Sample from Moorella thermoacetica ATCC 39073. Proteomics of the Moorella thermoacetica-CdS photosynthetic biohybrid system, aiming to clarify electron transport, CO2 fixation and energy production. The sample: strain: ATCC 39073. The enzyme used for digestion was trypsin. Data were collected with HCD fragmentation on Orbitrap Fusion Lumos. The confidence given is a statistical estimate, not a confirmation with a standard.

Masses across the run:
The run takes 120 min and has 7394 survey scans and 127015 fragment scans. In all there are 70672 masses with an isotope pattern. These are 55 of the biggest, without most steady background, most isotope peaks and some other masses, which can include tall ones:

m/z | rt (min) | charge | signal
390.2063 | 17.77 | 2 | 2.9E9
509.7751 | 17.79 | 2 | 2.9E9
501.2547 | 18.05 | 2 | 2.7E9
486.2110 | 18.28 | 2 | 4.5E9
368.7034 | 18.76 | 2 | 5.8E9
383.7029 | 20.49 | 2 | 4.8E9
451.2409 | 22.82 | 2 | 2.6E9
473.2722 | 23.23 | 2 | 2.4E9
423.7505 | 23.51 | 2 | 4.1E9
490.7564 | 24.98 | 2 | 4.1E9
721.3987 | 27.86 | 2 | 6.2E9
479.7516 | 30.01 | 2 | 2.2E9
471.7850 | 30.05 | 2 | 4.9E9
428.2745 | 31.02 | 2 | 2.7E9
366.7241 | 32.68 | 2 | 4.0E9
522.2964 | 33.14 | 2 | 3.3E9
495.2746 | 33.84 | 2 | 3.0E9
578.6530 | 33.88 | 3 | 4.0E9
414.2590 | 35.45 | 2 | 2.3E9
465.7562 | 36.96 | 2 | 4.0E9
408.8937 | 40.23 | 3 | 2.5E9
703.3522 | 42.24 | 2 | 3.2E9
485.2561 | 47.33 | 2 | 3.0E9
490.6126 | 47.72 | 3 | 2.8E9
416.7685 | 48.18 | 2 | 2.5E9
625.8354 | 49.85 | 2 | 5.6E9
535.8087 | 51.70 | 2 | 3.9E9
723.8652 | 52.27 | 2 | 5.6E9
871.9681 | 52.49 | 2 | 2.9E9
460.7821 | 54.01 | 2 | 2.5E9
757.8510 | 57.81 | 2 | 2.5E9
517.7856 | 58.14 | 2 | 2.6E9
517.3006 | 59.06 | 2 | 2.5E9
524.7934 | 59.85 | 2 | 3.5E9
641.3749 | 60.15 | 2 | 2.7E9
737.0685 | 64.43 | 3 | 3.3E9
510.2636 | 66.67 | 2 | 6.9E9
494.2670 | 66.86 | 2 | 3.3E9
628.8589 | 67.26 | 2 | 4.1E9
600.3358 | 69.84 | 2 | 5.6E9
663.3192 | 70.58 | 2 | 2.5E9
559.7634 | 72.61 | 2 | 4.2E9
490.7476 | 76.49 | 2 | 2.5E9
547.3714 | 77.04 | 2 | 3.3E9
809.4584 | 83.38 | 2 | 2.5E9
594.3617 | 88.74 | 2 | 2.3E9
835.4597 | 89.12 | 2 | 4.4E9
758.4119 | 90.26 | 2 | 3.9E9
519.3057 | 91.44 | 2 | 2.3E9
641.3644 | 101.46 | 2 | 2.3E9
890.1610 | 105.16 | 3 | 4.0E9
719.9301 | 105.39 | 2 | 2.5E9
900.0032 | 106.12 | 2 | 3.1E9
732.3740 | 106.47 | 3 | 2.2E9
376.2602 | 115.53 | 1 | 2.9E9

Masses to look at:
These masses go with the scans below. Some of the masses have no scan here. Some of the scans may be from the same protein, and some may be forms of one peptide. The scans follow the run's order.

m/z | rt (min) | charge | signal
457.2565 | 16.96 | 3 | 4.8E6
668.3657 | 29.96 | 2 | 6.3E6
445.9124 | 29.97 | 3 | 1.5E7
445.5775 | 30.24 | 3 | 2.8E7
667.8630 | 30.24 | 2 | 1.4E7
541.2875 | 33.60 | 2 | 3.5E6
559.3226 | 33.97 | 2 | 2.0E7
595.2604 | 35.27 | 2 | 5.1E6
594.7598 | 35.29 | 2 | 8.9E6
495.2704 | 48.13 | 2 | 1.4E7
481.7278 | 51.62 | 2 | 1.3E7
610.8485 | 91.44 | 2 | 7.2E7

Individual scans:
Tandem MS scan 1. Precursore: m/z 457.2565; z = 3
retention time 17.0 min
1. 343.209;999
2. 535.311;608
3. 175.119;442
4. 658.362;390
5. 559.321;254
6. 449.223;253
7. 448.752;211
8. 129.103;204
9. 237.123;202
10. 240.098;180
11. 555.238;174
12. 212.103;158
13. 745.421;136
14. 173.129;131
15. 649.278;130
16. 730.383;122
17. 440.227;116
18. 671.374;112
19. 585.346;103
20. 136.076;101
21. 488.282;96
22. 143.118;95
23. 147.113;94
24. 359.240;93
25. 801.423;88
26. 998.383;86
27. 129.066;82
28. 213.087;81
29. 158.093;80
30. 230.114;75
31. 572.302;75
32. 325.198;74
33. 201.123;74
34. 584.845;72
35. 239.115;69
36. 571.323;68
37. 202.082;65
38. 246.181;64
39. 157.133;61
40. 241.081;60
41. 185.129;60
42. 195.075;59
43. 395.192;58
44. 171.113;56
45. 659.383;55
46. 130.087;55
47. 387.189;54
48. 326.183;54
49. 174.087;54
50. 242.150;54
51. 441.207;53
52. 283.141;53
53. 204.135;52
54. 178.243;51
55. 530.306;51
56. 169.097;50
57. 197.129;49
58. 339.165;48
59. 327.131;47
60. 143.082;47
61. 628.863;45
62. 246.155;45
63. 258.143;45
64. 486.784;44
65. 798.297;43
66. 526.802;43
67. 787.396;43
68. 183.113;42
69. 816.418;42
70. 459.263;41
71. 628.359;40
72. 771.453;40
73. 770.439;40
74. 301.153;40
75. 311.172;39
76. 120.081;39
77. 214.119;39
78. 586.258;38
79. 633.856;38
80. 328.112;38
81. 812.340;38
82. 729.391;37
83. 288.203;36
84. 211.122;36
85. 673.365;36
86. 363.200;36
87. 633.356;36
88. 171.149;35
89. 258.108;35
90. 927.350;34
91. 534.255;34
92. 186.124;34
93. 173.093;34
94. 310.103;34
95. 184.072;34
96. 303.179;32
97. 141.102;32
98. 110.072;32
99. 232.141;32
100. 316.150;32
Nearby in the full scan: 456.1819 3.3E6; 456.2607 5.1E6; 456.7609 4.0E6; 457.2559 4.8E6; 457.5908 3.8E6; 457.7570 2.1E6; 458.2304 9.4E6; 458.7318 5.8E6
Identified fragments:
mz,ion
175.119,y1
363.200,y3
745.421,y7
486.784,y9 2+
535.311,y10 2+
584.845,y11 2+
628.359,y12 2+
202.082,b2
301.153,b3
158.093,y1-NH3
559.321,y5-H2O
526.802,y10-NH3 2+
184.072,b2-H2O
283.141,b3-H2O
174.087,a2
325.198,PAR internal
585.346,y11 2+ iso1
628.863,y12 2+ iso1
ID: NSVPARPATISTR (high)
From: UDP-glucose 4-epimerase (Moth_0673, Q2RKP1)
Looks chimeric with: IAAEQVAGR [z=2] - b2 185.129, y2 232.141, y3 303.179, y5 530.306, y7 730.383, y8 801.423

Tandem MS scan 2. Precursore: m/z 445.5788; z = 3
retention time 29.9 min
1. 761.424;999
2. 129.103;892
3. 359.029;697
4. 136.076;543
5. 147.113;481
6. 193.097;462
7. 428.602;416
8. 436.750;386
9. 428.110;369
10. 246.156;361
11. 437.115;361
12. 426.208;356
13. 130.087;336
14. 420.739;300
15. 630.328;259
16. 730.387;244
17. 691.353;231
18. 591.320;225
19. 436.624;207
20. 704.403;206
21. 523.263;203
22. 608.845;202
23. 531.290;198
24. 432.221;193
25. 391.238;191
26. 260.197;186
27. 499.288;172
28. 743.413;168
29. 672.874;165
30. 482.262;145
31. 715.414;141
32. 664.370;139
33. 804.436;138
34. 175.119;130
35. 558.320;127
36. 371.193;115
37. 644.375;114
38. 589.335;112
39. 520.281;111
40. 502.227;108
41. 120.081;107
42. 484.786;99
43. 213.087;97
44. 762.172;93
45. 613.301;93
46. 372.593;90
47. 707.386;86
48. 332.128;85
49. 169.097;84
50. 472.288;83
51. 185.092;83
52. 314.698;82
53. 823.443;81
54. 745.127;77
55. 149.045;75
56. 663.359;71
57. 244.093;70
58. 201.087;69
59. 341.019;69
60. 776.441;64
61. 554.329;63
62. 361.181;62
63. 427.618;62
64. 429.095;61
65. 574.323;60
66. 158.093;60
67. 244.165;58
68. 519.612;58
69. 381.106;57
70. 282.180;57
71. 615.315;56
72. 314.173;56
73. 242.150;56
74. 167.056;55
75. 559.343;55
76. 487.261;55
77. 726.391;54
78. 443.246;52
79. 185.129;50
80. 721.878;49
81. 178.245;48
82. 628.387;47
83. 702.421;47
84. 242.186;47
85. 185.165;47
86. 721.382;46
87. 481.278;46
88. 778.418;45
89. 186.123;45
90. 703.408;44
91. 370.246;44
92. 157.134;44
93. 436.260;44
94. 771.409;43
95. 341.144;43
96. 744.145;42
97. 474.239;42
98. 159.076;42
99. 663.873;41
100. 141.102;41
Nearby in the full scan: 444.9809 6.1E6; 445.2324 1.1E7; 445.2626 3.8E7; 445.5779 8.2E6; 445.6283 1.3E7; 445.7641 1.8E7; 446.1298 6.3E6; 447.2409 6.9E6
Identified fragments:
mz,ion
175.119,y1
246.156,y2
361.181,y3
432.221,y4
531.290,y5
644.375,y6
715.414,y7
426.208,b4
523.263,b5
691.353,b7
804.436,b8
158.093,y1-NH3
663.359,a7
776.441,a8
ID: RPGDPPALVADAR (very high)
From: UDP-glucose 4-epimerase (Moth_0673, Q2RKP1)
Looks chimeric with: KGLAEMLK [z=2] - y1 147.113, b2 186.123, y2 260.197, b4 370.246, y3 391.238, b5 499.288, y4 520.281, y5 591.320, b6 630.328, y6 704.403, b7 743.413, y7 761.424

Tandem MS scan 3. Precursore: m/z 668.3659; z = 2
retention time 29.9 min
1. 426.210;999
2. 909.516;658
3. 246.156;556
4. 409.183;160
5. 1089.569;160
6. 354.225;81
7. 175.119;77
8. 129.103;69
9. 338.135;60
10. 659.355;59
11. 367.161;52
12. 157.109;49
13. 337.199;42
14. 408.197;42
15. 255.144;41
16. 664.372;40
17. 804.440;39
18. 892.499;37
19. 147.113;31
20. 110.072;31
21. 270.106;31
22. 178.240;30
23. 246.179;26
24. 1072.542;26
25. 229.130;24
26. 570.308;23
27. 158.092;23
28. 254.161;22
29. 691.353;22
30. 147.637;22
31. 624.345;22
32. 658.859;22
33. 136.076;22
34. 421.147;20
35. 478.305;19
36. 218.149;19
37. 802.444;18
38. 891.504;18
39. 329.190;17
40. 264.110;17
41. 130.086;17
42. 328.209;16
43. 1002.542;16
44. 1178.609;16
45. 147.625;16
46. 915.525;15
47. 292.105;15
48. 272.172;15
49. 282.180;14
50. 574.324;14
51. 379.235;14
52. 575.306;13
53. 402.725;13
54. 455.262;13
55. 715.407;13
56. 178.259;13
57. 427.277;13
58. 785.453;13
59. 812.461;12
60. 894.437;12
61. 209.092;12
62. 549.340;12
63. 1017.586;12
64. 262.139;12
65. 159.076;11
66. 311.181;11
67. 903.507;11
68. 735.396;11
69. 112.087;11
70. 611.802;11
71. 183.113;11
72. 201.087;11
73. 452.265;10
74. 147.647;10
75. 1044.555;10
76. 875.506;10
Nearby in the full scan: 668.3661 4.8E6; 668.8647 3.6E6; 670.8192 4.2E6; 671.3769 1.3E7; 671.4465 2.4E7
Identified fragments:
mz,ion
175.119,y1
246.156,y2
715.407,y7
812.461,y8
909.516,y9
455.262,y9 2+
1178.609,y12
254.161,b2
311.181,b3
426.210,b4
691.353,b7
804.440,b8
402.725,b8 2+
903.507,b9
1089.569,b11
157.109,y1-H2O
158.092,y1-NH3
229.130,y2-NH3
891.504,y9-H2O
408.197,b4-H2O
409.183,b4-NH3
1072.542,b11-NH3
875.506,a9
658.859,precursor-H2O 2+
659.355,precursor-NH3 2+
270.106,PGD internal
282.180,PAL internal
367.161,PGDP internal
379.235,PPAL internal
478.305,PPALV internal
549.340,PPALVA internal
112.087,R-NH3 immonium
ID: RPGDPPALVADAR at M+1 (very high)
From: UDP-glucose 4-epimerase (Moth_0673, Q2RKP1)

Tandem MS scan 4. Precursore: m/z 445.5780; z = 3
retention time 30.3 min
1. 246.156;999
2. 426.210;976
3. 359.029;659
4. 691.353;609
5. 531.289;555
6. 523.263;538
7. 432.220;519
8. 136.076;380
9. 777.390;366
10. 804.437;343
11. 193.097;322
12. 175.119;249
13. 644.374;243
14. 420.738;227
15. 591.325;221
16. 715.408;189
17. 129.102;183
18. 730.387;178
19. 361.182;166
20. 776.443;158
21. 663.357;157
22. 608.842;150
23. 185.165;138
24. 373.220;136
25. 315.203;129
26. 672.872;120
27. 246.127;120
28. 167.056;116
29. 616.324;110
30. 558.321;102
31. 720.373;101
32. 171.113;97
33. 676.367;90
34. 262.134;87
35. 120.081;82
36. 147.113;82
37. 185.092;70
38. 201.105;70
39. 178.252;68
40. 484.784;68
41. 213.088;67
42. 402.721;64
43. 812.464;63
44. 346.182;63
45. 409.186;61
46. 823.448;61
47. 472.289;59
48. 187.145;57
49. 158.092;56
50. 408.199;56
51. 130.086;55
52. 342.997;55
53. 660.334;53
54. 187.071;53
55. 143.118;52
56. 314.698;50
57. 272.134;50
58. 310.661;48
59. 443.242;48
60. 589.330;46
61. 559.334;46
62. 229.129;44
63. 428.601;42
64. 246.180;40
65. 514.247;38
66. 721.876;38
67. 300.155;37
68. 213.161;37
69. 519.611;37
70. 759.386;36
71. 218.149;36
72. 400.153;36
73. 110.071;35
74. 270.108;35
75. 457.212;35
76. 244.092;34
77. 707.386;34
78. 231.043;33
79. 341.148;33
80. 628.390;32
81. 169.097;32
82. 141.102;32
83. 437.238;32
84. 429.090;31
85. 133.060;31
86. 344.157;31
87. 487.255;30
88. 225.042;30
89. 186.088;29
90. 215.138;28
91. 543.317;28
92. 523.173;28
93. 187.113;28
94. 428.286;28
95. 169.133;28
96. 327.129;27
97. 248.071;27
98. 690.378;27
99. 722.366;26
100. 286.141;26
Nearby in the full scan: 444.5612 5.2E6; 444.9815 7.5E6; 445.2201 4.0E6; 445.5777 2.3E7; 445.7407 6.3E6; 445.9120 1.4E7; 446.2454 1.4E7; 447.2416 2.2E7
The same precursor as scan 2 and at about the same time. The peaks in common include scan 2's b8, y1, y2, y3, y4, y5, y6 and y7.
Identified fragments:
mz,ion
175.119,y1
246.156,y2
361.182,y3
432.220,y4
531.289,y5
644.374,y6
715.408,y7
812.464,y8
426.210,b4
523.263,b5
262.134,b5 2+
310.661,b6 2+
691.353,b7
346.182,b7 2+
804.437,b8
402.721,b8 2+
158.092,y1-NH3
229.129,y2-NH3
344.157,y3-NH3
408.199,b4-H2O
409.186,b4-NH3
663.357,a7
776.443,a8
141.102,PA-CO internal
143.118,VA-CO internal
169.097,PA internal
171.113,VA internal
185.092,DP-CO internal
185.165,LV-CO internal
187.071,AD internal
213.088,DP internal
213.161,LV internal
270.108,PGD internal
286.141,VAD internal
ID: RPGDPPALVADAR (very high)
From: UDP-glucose 4-epimerase (Moth_0673, Q2RKP1)
Looks chimeric with: RDGQGQFDLPAK [z=3] - y1 147.113, y2 218.149, b2 272.134, y3 315.203, y4 428.286, y5 543.317, y6 690.378

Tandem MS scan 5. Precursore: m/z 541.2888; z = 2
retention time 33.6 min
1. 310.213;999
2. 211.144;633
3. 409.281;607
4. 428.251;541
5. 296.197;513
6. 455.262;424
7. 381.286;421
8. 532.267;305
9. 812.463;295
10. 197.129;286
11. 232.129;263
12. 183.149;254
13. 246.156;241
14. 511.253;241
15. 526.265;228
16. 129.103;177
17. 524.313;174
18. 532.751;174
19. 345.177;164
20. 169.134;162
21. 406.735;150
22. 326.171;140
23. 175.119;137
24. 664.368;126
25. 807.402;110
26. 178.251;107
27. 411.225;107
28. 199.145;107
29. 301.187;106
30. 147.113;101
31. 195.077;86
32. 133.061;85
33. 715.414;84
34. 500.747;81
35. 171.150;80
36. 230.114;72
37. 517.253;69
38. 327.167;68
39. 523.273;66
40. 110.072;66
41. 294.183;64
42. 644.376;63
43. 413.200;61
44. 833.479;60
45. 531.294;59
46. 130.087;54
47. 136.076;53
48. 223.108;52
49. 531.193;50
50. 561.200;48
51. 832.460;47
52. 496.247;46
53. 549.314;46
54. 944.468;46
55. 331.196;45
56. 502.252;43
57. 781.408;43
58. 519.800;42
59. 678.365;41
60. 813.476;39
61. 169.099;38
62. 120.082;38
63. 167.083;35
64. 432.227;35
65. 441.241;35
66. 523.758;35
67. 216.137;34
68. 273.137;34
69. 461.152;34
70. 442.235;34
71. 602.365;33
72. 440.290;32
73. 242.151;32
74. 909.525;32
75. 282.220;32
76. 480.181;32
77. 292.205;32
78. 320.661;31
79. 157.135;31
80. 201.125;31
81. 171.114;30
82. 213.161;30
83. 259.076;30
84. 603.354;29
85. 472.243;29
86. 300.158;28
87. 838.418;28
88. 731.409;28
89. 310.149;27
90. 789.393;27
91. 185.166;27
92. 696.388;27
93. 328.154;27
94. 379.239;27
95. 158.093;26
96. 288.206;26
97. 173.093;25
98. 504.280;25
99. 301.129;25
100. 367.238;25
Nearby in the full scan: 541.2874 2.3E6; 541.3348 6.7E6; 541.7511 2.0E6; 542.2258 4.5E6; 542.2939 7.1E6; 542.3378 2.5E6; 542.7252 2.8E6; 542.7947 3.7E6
Relative to scan 4, the neutral mass is about 253.15 Da lighter. Shared peaks include that scan's y1, y2, y4, y5, y6, y7 and y8.
Identified fragments:
mz,ion
175.119,y1
246.156,y2
432.227,y4
531.294,y5
644.376,y6
715.414,y7
812.463,y8
406.735,y8 2+
909.525,y9
455.262,y9 2+
158.093,y1-NH3
ID: GDPPALVADAR (high)
From: UDP-glucose 4-epimerase (Moth_0673, Q2RKP1)

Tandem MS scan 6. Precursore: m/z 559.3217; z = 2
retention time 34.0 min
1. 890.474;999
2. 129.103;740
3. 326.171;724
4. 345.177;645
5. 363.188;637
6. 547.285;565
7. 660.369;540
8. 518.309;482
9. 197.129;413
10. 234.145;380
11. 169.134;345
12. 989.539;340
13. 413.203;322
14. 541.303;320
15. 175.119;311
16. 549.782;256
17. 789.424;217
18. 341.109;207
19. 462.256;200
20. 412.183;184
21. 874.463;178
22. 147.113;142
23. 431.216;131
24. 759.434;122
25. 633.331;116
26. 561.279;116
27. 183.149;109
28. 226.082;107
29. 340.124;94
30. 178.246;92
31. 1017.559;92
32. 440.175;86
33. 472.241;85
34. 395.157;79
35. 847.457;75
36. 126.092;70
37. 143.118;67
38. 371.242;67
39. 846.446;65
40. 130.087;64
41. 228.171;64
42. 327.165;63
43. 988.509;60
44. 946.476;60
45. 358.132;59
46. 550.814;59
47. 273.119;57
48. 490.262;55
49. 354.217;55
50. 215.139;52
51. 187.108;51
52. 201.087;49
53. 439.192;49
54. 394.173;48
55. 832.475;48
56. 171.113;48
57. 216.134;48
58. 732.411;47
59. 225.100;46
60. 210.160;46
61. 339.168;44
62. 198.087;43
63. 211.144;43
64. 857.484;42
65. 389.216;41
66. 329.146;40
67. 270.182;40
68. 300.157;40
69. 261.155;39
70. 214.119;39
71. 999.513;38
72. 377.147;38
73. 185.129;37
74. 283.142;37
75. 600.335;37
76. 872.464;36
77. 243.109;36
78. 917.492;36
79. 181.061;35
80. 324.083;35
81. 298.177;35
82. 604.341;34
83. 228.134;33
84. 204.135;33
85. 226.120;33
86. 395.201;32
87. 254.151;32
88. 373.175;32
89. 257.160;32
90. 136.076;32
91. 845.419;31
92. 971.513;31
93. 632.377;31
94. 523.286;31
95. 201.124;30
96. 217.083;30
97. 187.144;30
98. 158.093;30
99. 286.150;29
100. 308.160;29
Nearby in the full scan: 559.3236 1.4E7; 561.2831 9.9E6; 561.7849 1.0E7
Identified fragments:
mz,ion
175.119,y1
371.242,y3
518.309,y4
633.331,y5
732.411,y6
789.424,y7
890.474,y8
989.539,y9
228.171,b2
600.335,b6
158.093,y1-NH3
257.160,y2-NH3
354.217,y3-NH3
872.464,y8-H2O
210.160,b2-H2O
211.144,b2-NH3
550.814,precursor-NH3 2+
ID: KVTGVDFPVR (very high)
From: UDP-glucose 4-epimerase (Moth_0673, Q2RKP1)

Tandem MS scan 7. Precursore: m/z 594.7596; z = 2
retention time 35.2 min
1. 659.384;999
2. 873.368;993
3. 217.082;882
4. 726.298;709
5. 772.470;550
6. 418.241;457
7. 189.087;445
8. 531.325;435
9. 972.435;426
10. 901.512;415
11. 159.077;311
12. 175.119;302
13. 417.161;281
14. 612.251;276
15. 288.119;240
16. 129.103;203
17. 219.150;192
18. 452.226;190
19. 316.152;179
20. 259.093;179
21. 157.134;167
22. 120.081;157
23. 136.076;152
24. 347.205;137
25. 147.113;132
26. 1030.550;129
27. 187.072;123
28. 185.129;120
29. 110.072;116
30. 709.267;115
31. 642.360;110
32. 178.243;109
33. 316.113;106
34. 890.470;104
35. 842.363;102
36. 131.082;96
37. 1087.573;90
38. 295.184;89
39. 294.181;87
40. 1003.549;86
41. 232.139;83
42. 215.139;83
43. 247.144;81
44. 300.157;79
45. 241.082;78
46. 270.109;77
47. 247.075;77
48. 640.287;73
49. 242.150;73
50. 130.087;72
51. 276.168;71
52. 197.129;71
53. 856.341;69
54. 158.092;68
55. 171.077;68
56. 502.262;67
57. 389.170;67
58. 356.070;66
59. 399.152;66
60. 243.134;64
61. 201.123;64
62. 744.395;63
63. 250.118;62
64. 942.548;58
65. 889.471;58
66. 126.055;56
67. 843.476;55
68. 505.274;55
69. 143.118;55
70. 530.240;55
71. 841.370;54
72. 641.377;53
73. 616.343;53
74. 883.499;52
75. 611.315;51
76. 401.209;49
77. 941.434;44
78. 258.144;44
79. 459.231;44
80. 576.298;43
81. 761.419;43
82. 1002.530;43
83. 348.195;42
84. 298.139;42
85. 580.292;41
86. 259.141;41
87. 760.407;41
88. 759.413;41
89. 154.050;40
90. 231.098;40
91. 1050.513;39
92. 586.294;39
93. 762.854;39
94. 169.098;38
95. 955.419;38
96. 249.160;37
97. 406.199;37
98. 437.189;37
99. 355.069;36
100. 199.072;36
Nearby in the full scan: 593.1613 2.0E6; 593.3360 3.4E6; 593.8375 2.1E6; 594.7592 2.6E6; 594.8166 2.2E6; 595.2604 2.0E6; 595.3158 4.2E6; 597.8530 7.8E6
Identified fragments:
mz,ion
175.119,y1
232.139,y2
452.226,y4
612.251,y5
726.298,y6
873.368,y7
437.189,y7 2+
972.435,y8
217.082,b2
316.152,b3
158.092,y1-NH3
709.267,y6-NH3
856.341,y7-NH3
955.419,y8-NH3
199.072,b2-H2O
298.139,b3-H2O
189.087,a2
120.081,F immonium
136.076,Y immonium
ID: SEVFNC[Carbamidomethyl]GYGR (very high)
From: UDP-glucose 4-epimerase (Moth_0673, Q2RKP1)
Looks chimeric with: TGEEIQIAATR [z=2] - b2 159.077, y2 276.168, b3 288.119, y3 347.205, b4 417.161, y4 418.241, y5 531.325, y6 659.384, y7 772.470, y8 901.512, y9 1030.550, y10 1087.573

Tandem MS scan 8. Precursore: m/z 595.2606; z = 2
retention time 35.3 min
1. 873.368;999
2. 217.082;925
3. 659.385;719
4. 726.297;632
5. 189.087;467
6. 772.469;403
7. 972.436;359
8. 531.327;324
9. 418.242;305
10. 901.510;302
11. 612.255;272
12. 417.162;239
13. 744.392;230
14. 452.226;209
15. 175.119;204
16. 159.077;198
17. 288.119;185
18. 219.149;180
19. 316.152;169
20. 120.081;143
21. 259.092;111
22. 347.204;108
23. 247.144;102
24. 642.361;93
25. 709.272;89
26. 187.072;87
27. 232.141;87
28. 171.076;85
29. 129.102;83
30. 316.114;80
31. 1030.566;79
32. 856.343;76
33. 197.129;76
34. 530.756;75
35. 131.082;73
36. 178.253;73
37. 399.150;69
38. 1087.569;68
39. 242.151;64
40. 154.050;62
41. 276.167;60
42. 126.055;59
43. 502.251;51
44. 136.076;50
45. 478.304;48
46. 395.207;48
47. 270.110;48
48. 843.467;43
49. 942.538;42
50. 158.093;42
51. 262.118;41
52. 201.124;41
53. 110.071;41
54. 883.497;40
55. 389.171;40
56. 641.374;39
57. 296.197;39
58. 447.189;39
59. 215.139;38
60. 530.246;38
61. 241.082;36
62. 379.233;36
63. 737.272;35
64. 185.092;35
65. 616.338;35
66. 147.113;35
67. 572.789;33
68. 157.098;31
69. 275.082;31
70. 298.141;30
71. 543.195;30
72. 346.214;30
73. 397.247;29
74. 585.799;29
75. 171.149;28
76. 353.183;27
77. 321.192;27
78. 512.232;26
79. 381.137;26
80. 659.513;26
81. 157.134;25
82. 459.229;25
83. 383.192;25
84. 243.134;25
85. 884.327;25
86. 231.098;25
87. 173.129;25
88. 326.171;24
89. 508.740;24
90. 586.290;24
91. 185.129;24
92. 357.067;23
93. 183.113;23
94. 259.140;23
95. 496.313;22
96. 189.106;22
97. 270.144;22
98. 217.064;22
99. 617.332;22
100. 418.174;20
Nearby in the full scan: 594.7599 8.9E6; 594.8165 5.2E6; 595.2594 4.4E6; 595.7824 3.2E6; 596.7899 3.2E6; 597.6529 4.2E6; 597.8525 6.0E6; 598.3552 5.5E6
Identified fragments:
mz,ion
175.119,y1
232.141,y2
395.207,y3
452.226,y4
612.255,y5
726.297,y6
873.368,y7
972.436,y8
217.082,b2
316.152,b3
158.093,y1-NH3
709.272,y6-NH3
856.343,y7-NH3
298.141,b3-H2O
189.087,a2
219.149,VF-CO internal
247.144,VF internal
262.118,FN internal
275.082,NC[Carbamidomethyl] internal
120.081,F immonium
136.076,Y immonium
ID: SEVFNC[Carbamidomethyl]GYGR at M+1 (very high)
From: UDP-glucose 4-epimerase (Moth_0673, Q2RKP1)

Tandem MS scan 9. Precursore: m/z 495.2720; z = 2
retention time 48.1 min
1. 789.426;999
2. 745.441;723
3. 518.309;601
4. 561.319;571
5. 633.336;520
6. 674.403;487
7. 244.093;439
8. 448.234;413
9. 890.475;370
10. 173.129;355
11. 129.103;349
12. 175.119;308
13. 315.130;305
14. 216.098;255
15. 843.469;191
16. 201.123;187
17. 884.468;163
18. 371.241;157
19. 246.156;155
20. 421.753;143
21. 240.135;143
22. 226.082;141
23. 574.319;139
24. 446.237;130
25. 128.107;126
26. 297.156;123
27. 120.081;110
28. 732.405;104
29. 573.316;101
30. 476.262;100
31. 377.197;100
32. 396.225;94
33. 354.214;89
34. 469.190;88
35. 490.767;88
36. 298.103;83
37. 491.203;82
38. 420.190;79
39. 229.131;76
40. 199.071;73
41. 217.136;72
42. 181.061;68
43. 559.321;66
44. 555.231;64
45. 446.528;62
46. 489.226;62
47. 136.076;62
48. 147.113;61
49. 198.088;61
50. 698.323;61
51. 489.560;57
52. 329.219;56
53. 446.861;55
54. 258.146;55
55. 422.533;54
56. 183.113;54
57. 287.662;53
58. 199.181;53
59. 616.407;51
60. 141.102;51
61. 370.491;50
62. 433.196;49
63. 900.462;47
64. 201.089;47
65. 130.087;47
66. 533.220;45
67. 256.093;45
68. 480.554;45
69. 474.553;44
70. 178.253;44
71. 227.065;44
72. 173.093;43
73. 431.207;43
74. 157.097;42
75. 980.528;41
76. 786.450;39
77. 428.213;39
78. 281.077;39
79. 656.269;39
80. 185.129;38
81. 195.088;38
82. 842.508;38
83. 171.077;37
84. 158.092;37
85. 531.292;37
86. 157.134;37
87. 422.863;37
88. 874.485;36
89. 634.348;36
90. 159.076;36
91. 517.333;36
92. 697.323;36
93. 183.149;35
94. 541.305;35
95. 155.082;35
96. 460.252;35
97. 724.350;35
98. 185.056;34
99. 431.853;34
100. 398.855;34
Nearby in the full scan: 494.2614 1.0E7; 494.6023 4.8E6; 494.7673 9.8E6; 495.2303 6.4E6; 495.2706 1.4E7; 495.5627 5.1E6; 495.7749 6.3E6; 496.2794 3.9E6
Compared with scan 6, this peptide measures about 128.10 Da lighter. Shared peaks include scan 6's y1, y3, y4, y5, y6, y7 and y8.
Identified fragments:
mz,ion
175.119,y1
371.241,y3
518.309,y4
633.336,y5
732.405,y6
789.426,y7
890.475,y8
201.123,b2
258.146,b3
158.092,y1-NH3
354.214,y3-NH3
183.113,b2-H2O
240.135,b3-H2O
173.129,a2
120.081,F immonium
ID: VTGVDFPVR (high)
From: UDP-glucose 4-epimerase (Moth_0673, Q2RKP1)
Looks chimeric with: NEALLAMAR [z=2] - b2 244.093, y2 246.156, b3 315.130, y3 377.197, b4 428.213, y4 448.234, y5 561.319, y6 674.403, y7 745.441, y8 874.485

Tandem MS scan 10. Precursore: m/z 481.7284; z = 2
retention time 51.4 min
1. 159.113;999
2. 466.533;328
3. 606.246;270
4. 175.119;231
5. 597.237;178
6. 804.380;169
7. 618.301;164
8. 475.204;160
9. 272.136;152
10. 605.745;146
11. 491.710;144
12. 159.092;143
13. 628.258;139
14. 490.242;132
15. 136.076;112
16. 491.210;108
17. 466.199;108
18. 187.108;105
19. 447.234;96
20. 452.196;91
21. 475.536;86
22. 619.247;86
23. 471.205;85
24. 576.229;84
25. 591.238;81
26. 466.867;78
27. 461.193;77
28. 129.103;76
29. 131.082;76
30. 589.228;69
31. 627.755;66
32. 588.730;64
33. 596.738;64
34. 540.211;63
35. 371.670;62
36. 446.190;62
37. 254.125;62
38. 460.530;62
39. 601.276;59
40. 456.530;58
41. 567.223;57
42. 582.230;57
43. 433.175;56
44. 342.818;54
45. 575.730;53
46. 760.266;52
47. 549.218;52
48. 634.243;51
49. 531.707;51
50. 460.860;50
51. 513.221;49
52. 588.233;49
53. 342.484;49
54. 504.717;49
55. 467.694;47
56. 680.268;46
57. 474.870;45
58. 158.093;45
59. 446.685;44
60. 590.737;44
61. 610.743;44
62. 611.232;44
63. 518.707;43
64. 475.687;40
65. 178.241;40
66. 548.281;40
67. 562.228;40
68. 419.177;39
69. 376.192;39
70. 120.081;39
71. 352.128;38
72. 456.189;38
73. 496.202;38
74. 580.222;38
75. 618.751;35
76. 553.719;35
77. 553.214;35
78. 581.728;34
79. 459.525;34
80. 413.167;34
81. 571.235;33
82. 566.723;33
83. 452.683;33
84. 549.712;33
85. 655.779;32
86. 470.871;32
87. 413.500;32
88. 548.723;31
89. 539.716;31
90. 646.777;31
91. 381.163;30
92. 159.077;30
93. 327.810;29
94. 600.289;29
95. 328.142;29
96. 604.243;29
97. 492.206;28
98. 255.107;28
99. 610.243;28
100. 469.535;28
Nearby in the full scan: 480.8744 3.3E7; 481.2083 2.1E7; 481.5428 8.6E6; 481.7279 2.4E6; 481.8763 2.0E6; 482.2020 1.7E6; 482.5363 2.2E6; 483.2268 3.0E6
Identified fragments:
mz,ion
175.119,y1
490.242,y3
618.301,y4
804.380,y5
159.077,b2
158.093,y1-NH3
600.289,y4-H2O
601.276,y4-NH3
456.189,b4-NH3
131.082,a2
159.092,W immonium
ID: SAWQWER (low)
From: UDP-glucose 4-epimerase (Moth_0673, Q2RKP1), if the peptide is right

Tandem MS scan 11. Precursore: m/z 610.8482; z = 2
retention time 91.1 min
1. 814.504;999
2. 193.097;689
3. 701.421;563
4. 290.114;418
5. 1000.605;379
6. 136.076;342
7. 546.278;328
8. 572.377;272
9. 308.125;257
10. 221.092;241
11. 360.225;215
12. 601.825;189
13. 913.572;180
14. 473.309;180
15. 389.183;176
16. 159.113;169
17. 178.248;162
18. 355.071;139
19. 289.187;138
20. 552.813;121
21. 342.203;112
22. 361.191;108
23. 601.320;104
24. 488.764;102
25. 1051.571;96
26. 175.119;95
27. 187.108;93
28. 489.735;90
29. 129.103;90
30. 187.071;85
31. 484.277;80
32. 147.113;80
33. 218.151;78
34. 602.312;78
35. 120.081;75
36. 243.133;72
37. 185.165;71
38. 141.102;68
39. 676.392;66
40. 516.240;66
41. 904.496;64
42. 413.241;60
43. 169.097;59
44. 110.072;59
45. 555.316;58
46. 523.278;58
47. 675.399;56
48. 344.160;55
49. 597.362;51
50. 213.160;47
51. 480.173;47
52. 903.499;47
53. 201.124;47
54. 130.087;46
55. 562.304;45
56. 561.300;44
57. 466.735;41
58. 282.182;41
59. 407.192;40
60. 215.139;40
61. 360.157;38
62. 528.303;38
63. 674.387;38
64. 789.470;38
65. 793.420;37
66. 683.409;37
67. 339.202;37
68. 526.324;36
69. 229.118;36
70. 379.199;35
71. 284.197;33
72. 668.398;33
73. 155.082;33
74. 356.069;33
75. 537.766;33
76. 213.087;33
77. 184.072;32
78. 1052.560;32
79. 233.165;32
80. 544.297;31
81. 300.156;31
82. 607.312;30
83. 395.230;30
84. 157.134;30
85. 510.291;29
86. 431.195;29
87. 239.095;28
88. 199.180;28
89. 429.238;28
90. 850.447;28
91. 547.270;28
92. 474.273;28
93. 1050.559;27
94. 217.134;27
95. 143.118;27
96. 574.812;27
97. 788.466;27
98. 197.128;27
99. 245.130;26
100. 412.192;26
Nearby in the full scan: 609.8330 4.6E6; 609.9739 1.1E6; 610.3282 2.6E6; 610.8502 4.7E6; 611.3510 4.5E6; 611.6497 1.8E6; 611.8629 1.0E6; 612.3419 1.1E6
Identified fragments:
mz,ion
147.113,y1
218.151,y2
289.187,y3
360.225,y4
473.309,y5
572.377,y6
701.421,y7
814.504,y8
913.572,y9
1000.605,y10
221.092,b2
308.125,b3
407.192,b4
129.103,y1-H2O
130.087,y1-NH3
201.124,y2-NH3
683.409,y7-H2O
290.114,b3-H2O
389.183,b4-H2O
193.097,a2
379.199,a4
159.113,SV-CO internal
169.097,SV-H2O internal
185.165,VL-CO internal
187.108,SV internal
213.160,VL internal
215.139,LE-CO internal
229.118,EV internal
243.133,LE internal
284.197,VIA internal
342.203,VLE internal
413.241,EVIA internal
429.238,SVLE internal
136.076,Y immonium
ID: GYSVLEVIAAAK (very high)
From: UDP-glucose 4-epimerase (Moth_0673, Q2RKP1)

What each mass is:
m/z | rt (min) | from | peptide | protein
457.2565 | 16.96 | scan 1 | NSVPARPATISTR | UDP-glucose 4-epimerase (Q2RKP1)
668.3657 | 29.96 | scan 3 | RPGDPPALVADAR at M+1 | UDP-glucose 4-epimerase (Q2RKP1)
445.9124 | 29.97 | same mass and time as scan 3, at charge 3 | RPGDPPALVADAR at M+1 | UDP-glucose 4-epimerase (Q2RKP1)
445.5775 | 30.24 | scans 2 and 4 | RPGDPPALVADAR | UDP-glucose 4-epimerase (Q2RKP1)
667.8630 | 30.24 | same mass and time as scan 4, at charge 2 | RPGDPPALVADAR | UDP-glucose 4-epimerase (Q2RKP1)
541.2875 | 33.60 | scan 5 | GDPPALVADAR | UDP-glucose 4-epimerase (Q2RKP1)
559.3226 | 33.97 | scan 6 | KVTGVDFPVR | UDP-glucose 4-epimerase (Q2RKP1)
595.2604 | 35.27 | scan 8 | SEVFNC[Carbamidomethyl]GYGR at M+1 | UDP-glucose 4-epimerase (Q2RKP1)
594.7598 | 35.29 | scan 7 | SEVFNC[Carbamidomethyl]GYGR | UDP-glucose 4-epimerase (Q2RKP1)
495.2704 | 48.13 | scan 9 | VTGVDFPVR | UDP-glucose 4-epimerase (Q2RKP1)
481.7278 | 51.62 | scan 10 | SAWQWER (uncertain) | UDP-glucose 4-epimerase (Q2RKP1), if the peptide is right
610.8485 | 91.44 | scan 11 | GYSVLEVIAAAK | UDP-glucose 4-epimerase (Q2RKP1)

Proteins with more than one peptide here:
- Scans 1, 2, 3, 4, 5, 6, 7, 8, 9 and 11: 7 peptides of UDP-glucose 4-epimerase (Moth_0673, Q2RKP1). These scans cover residues 246-277, 282-294 and 324-336 of its 337 residues. Scan 10 may belong here too.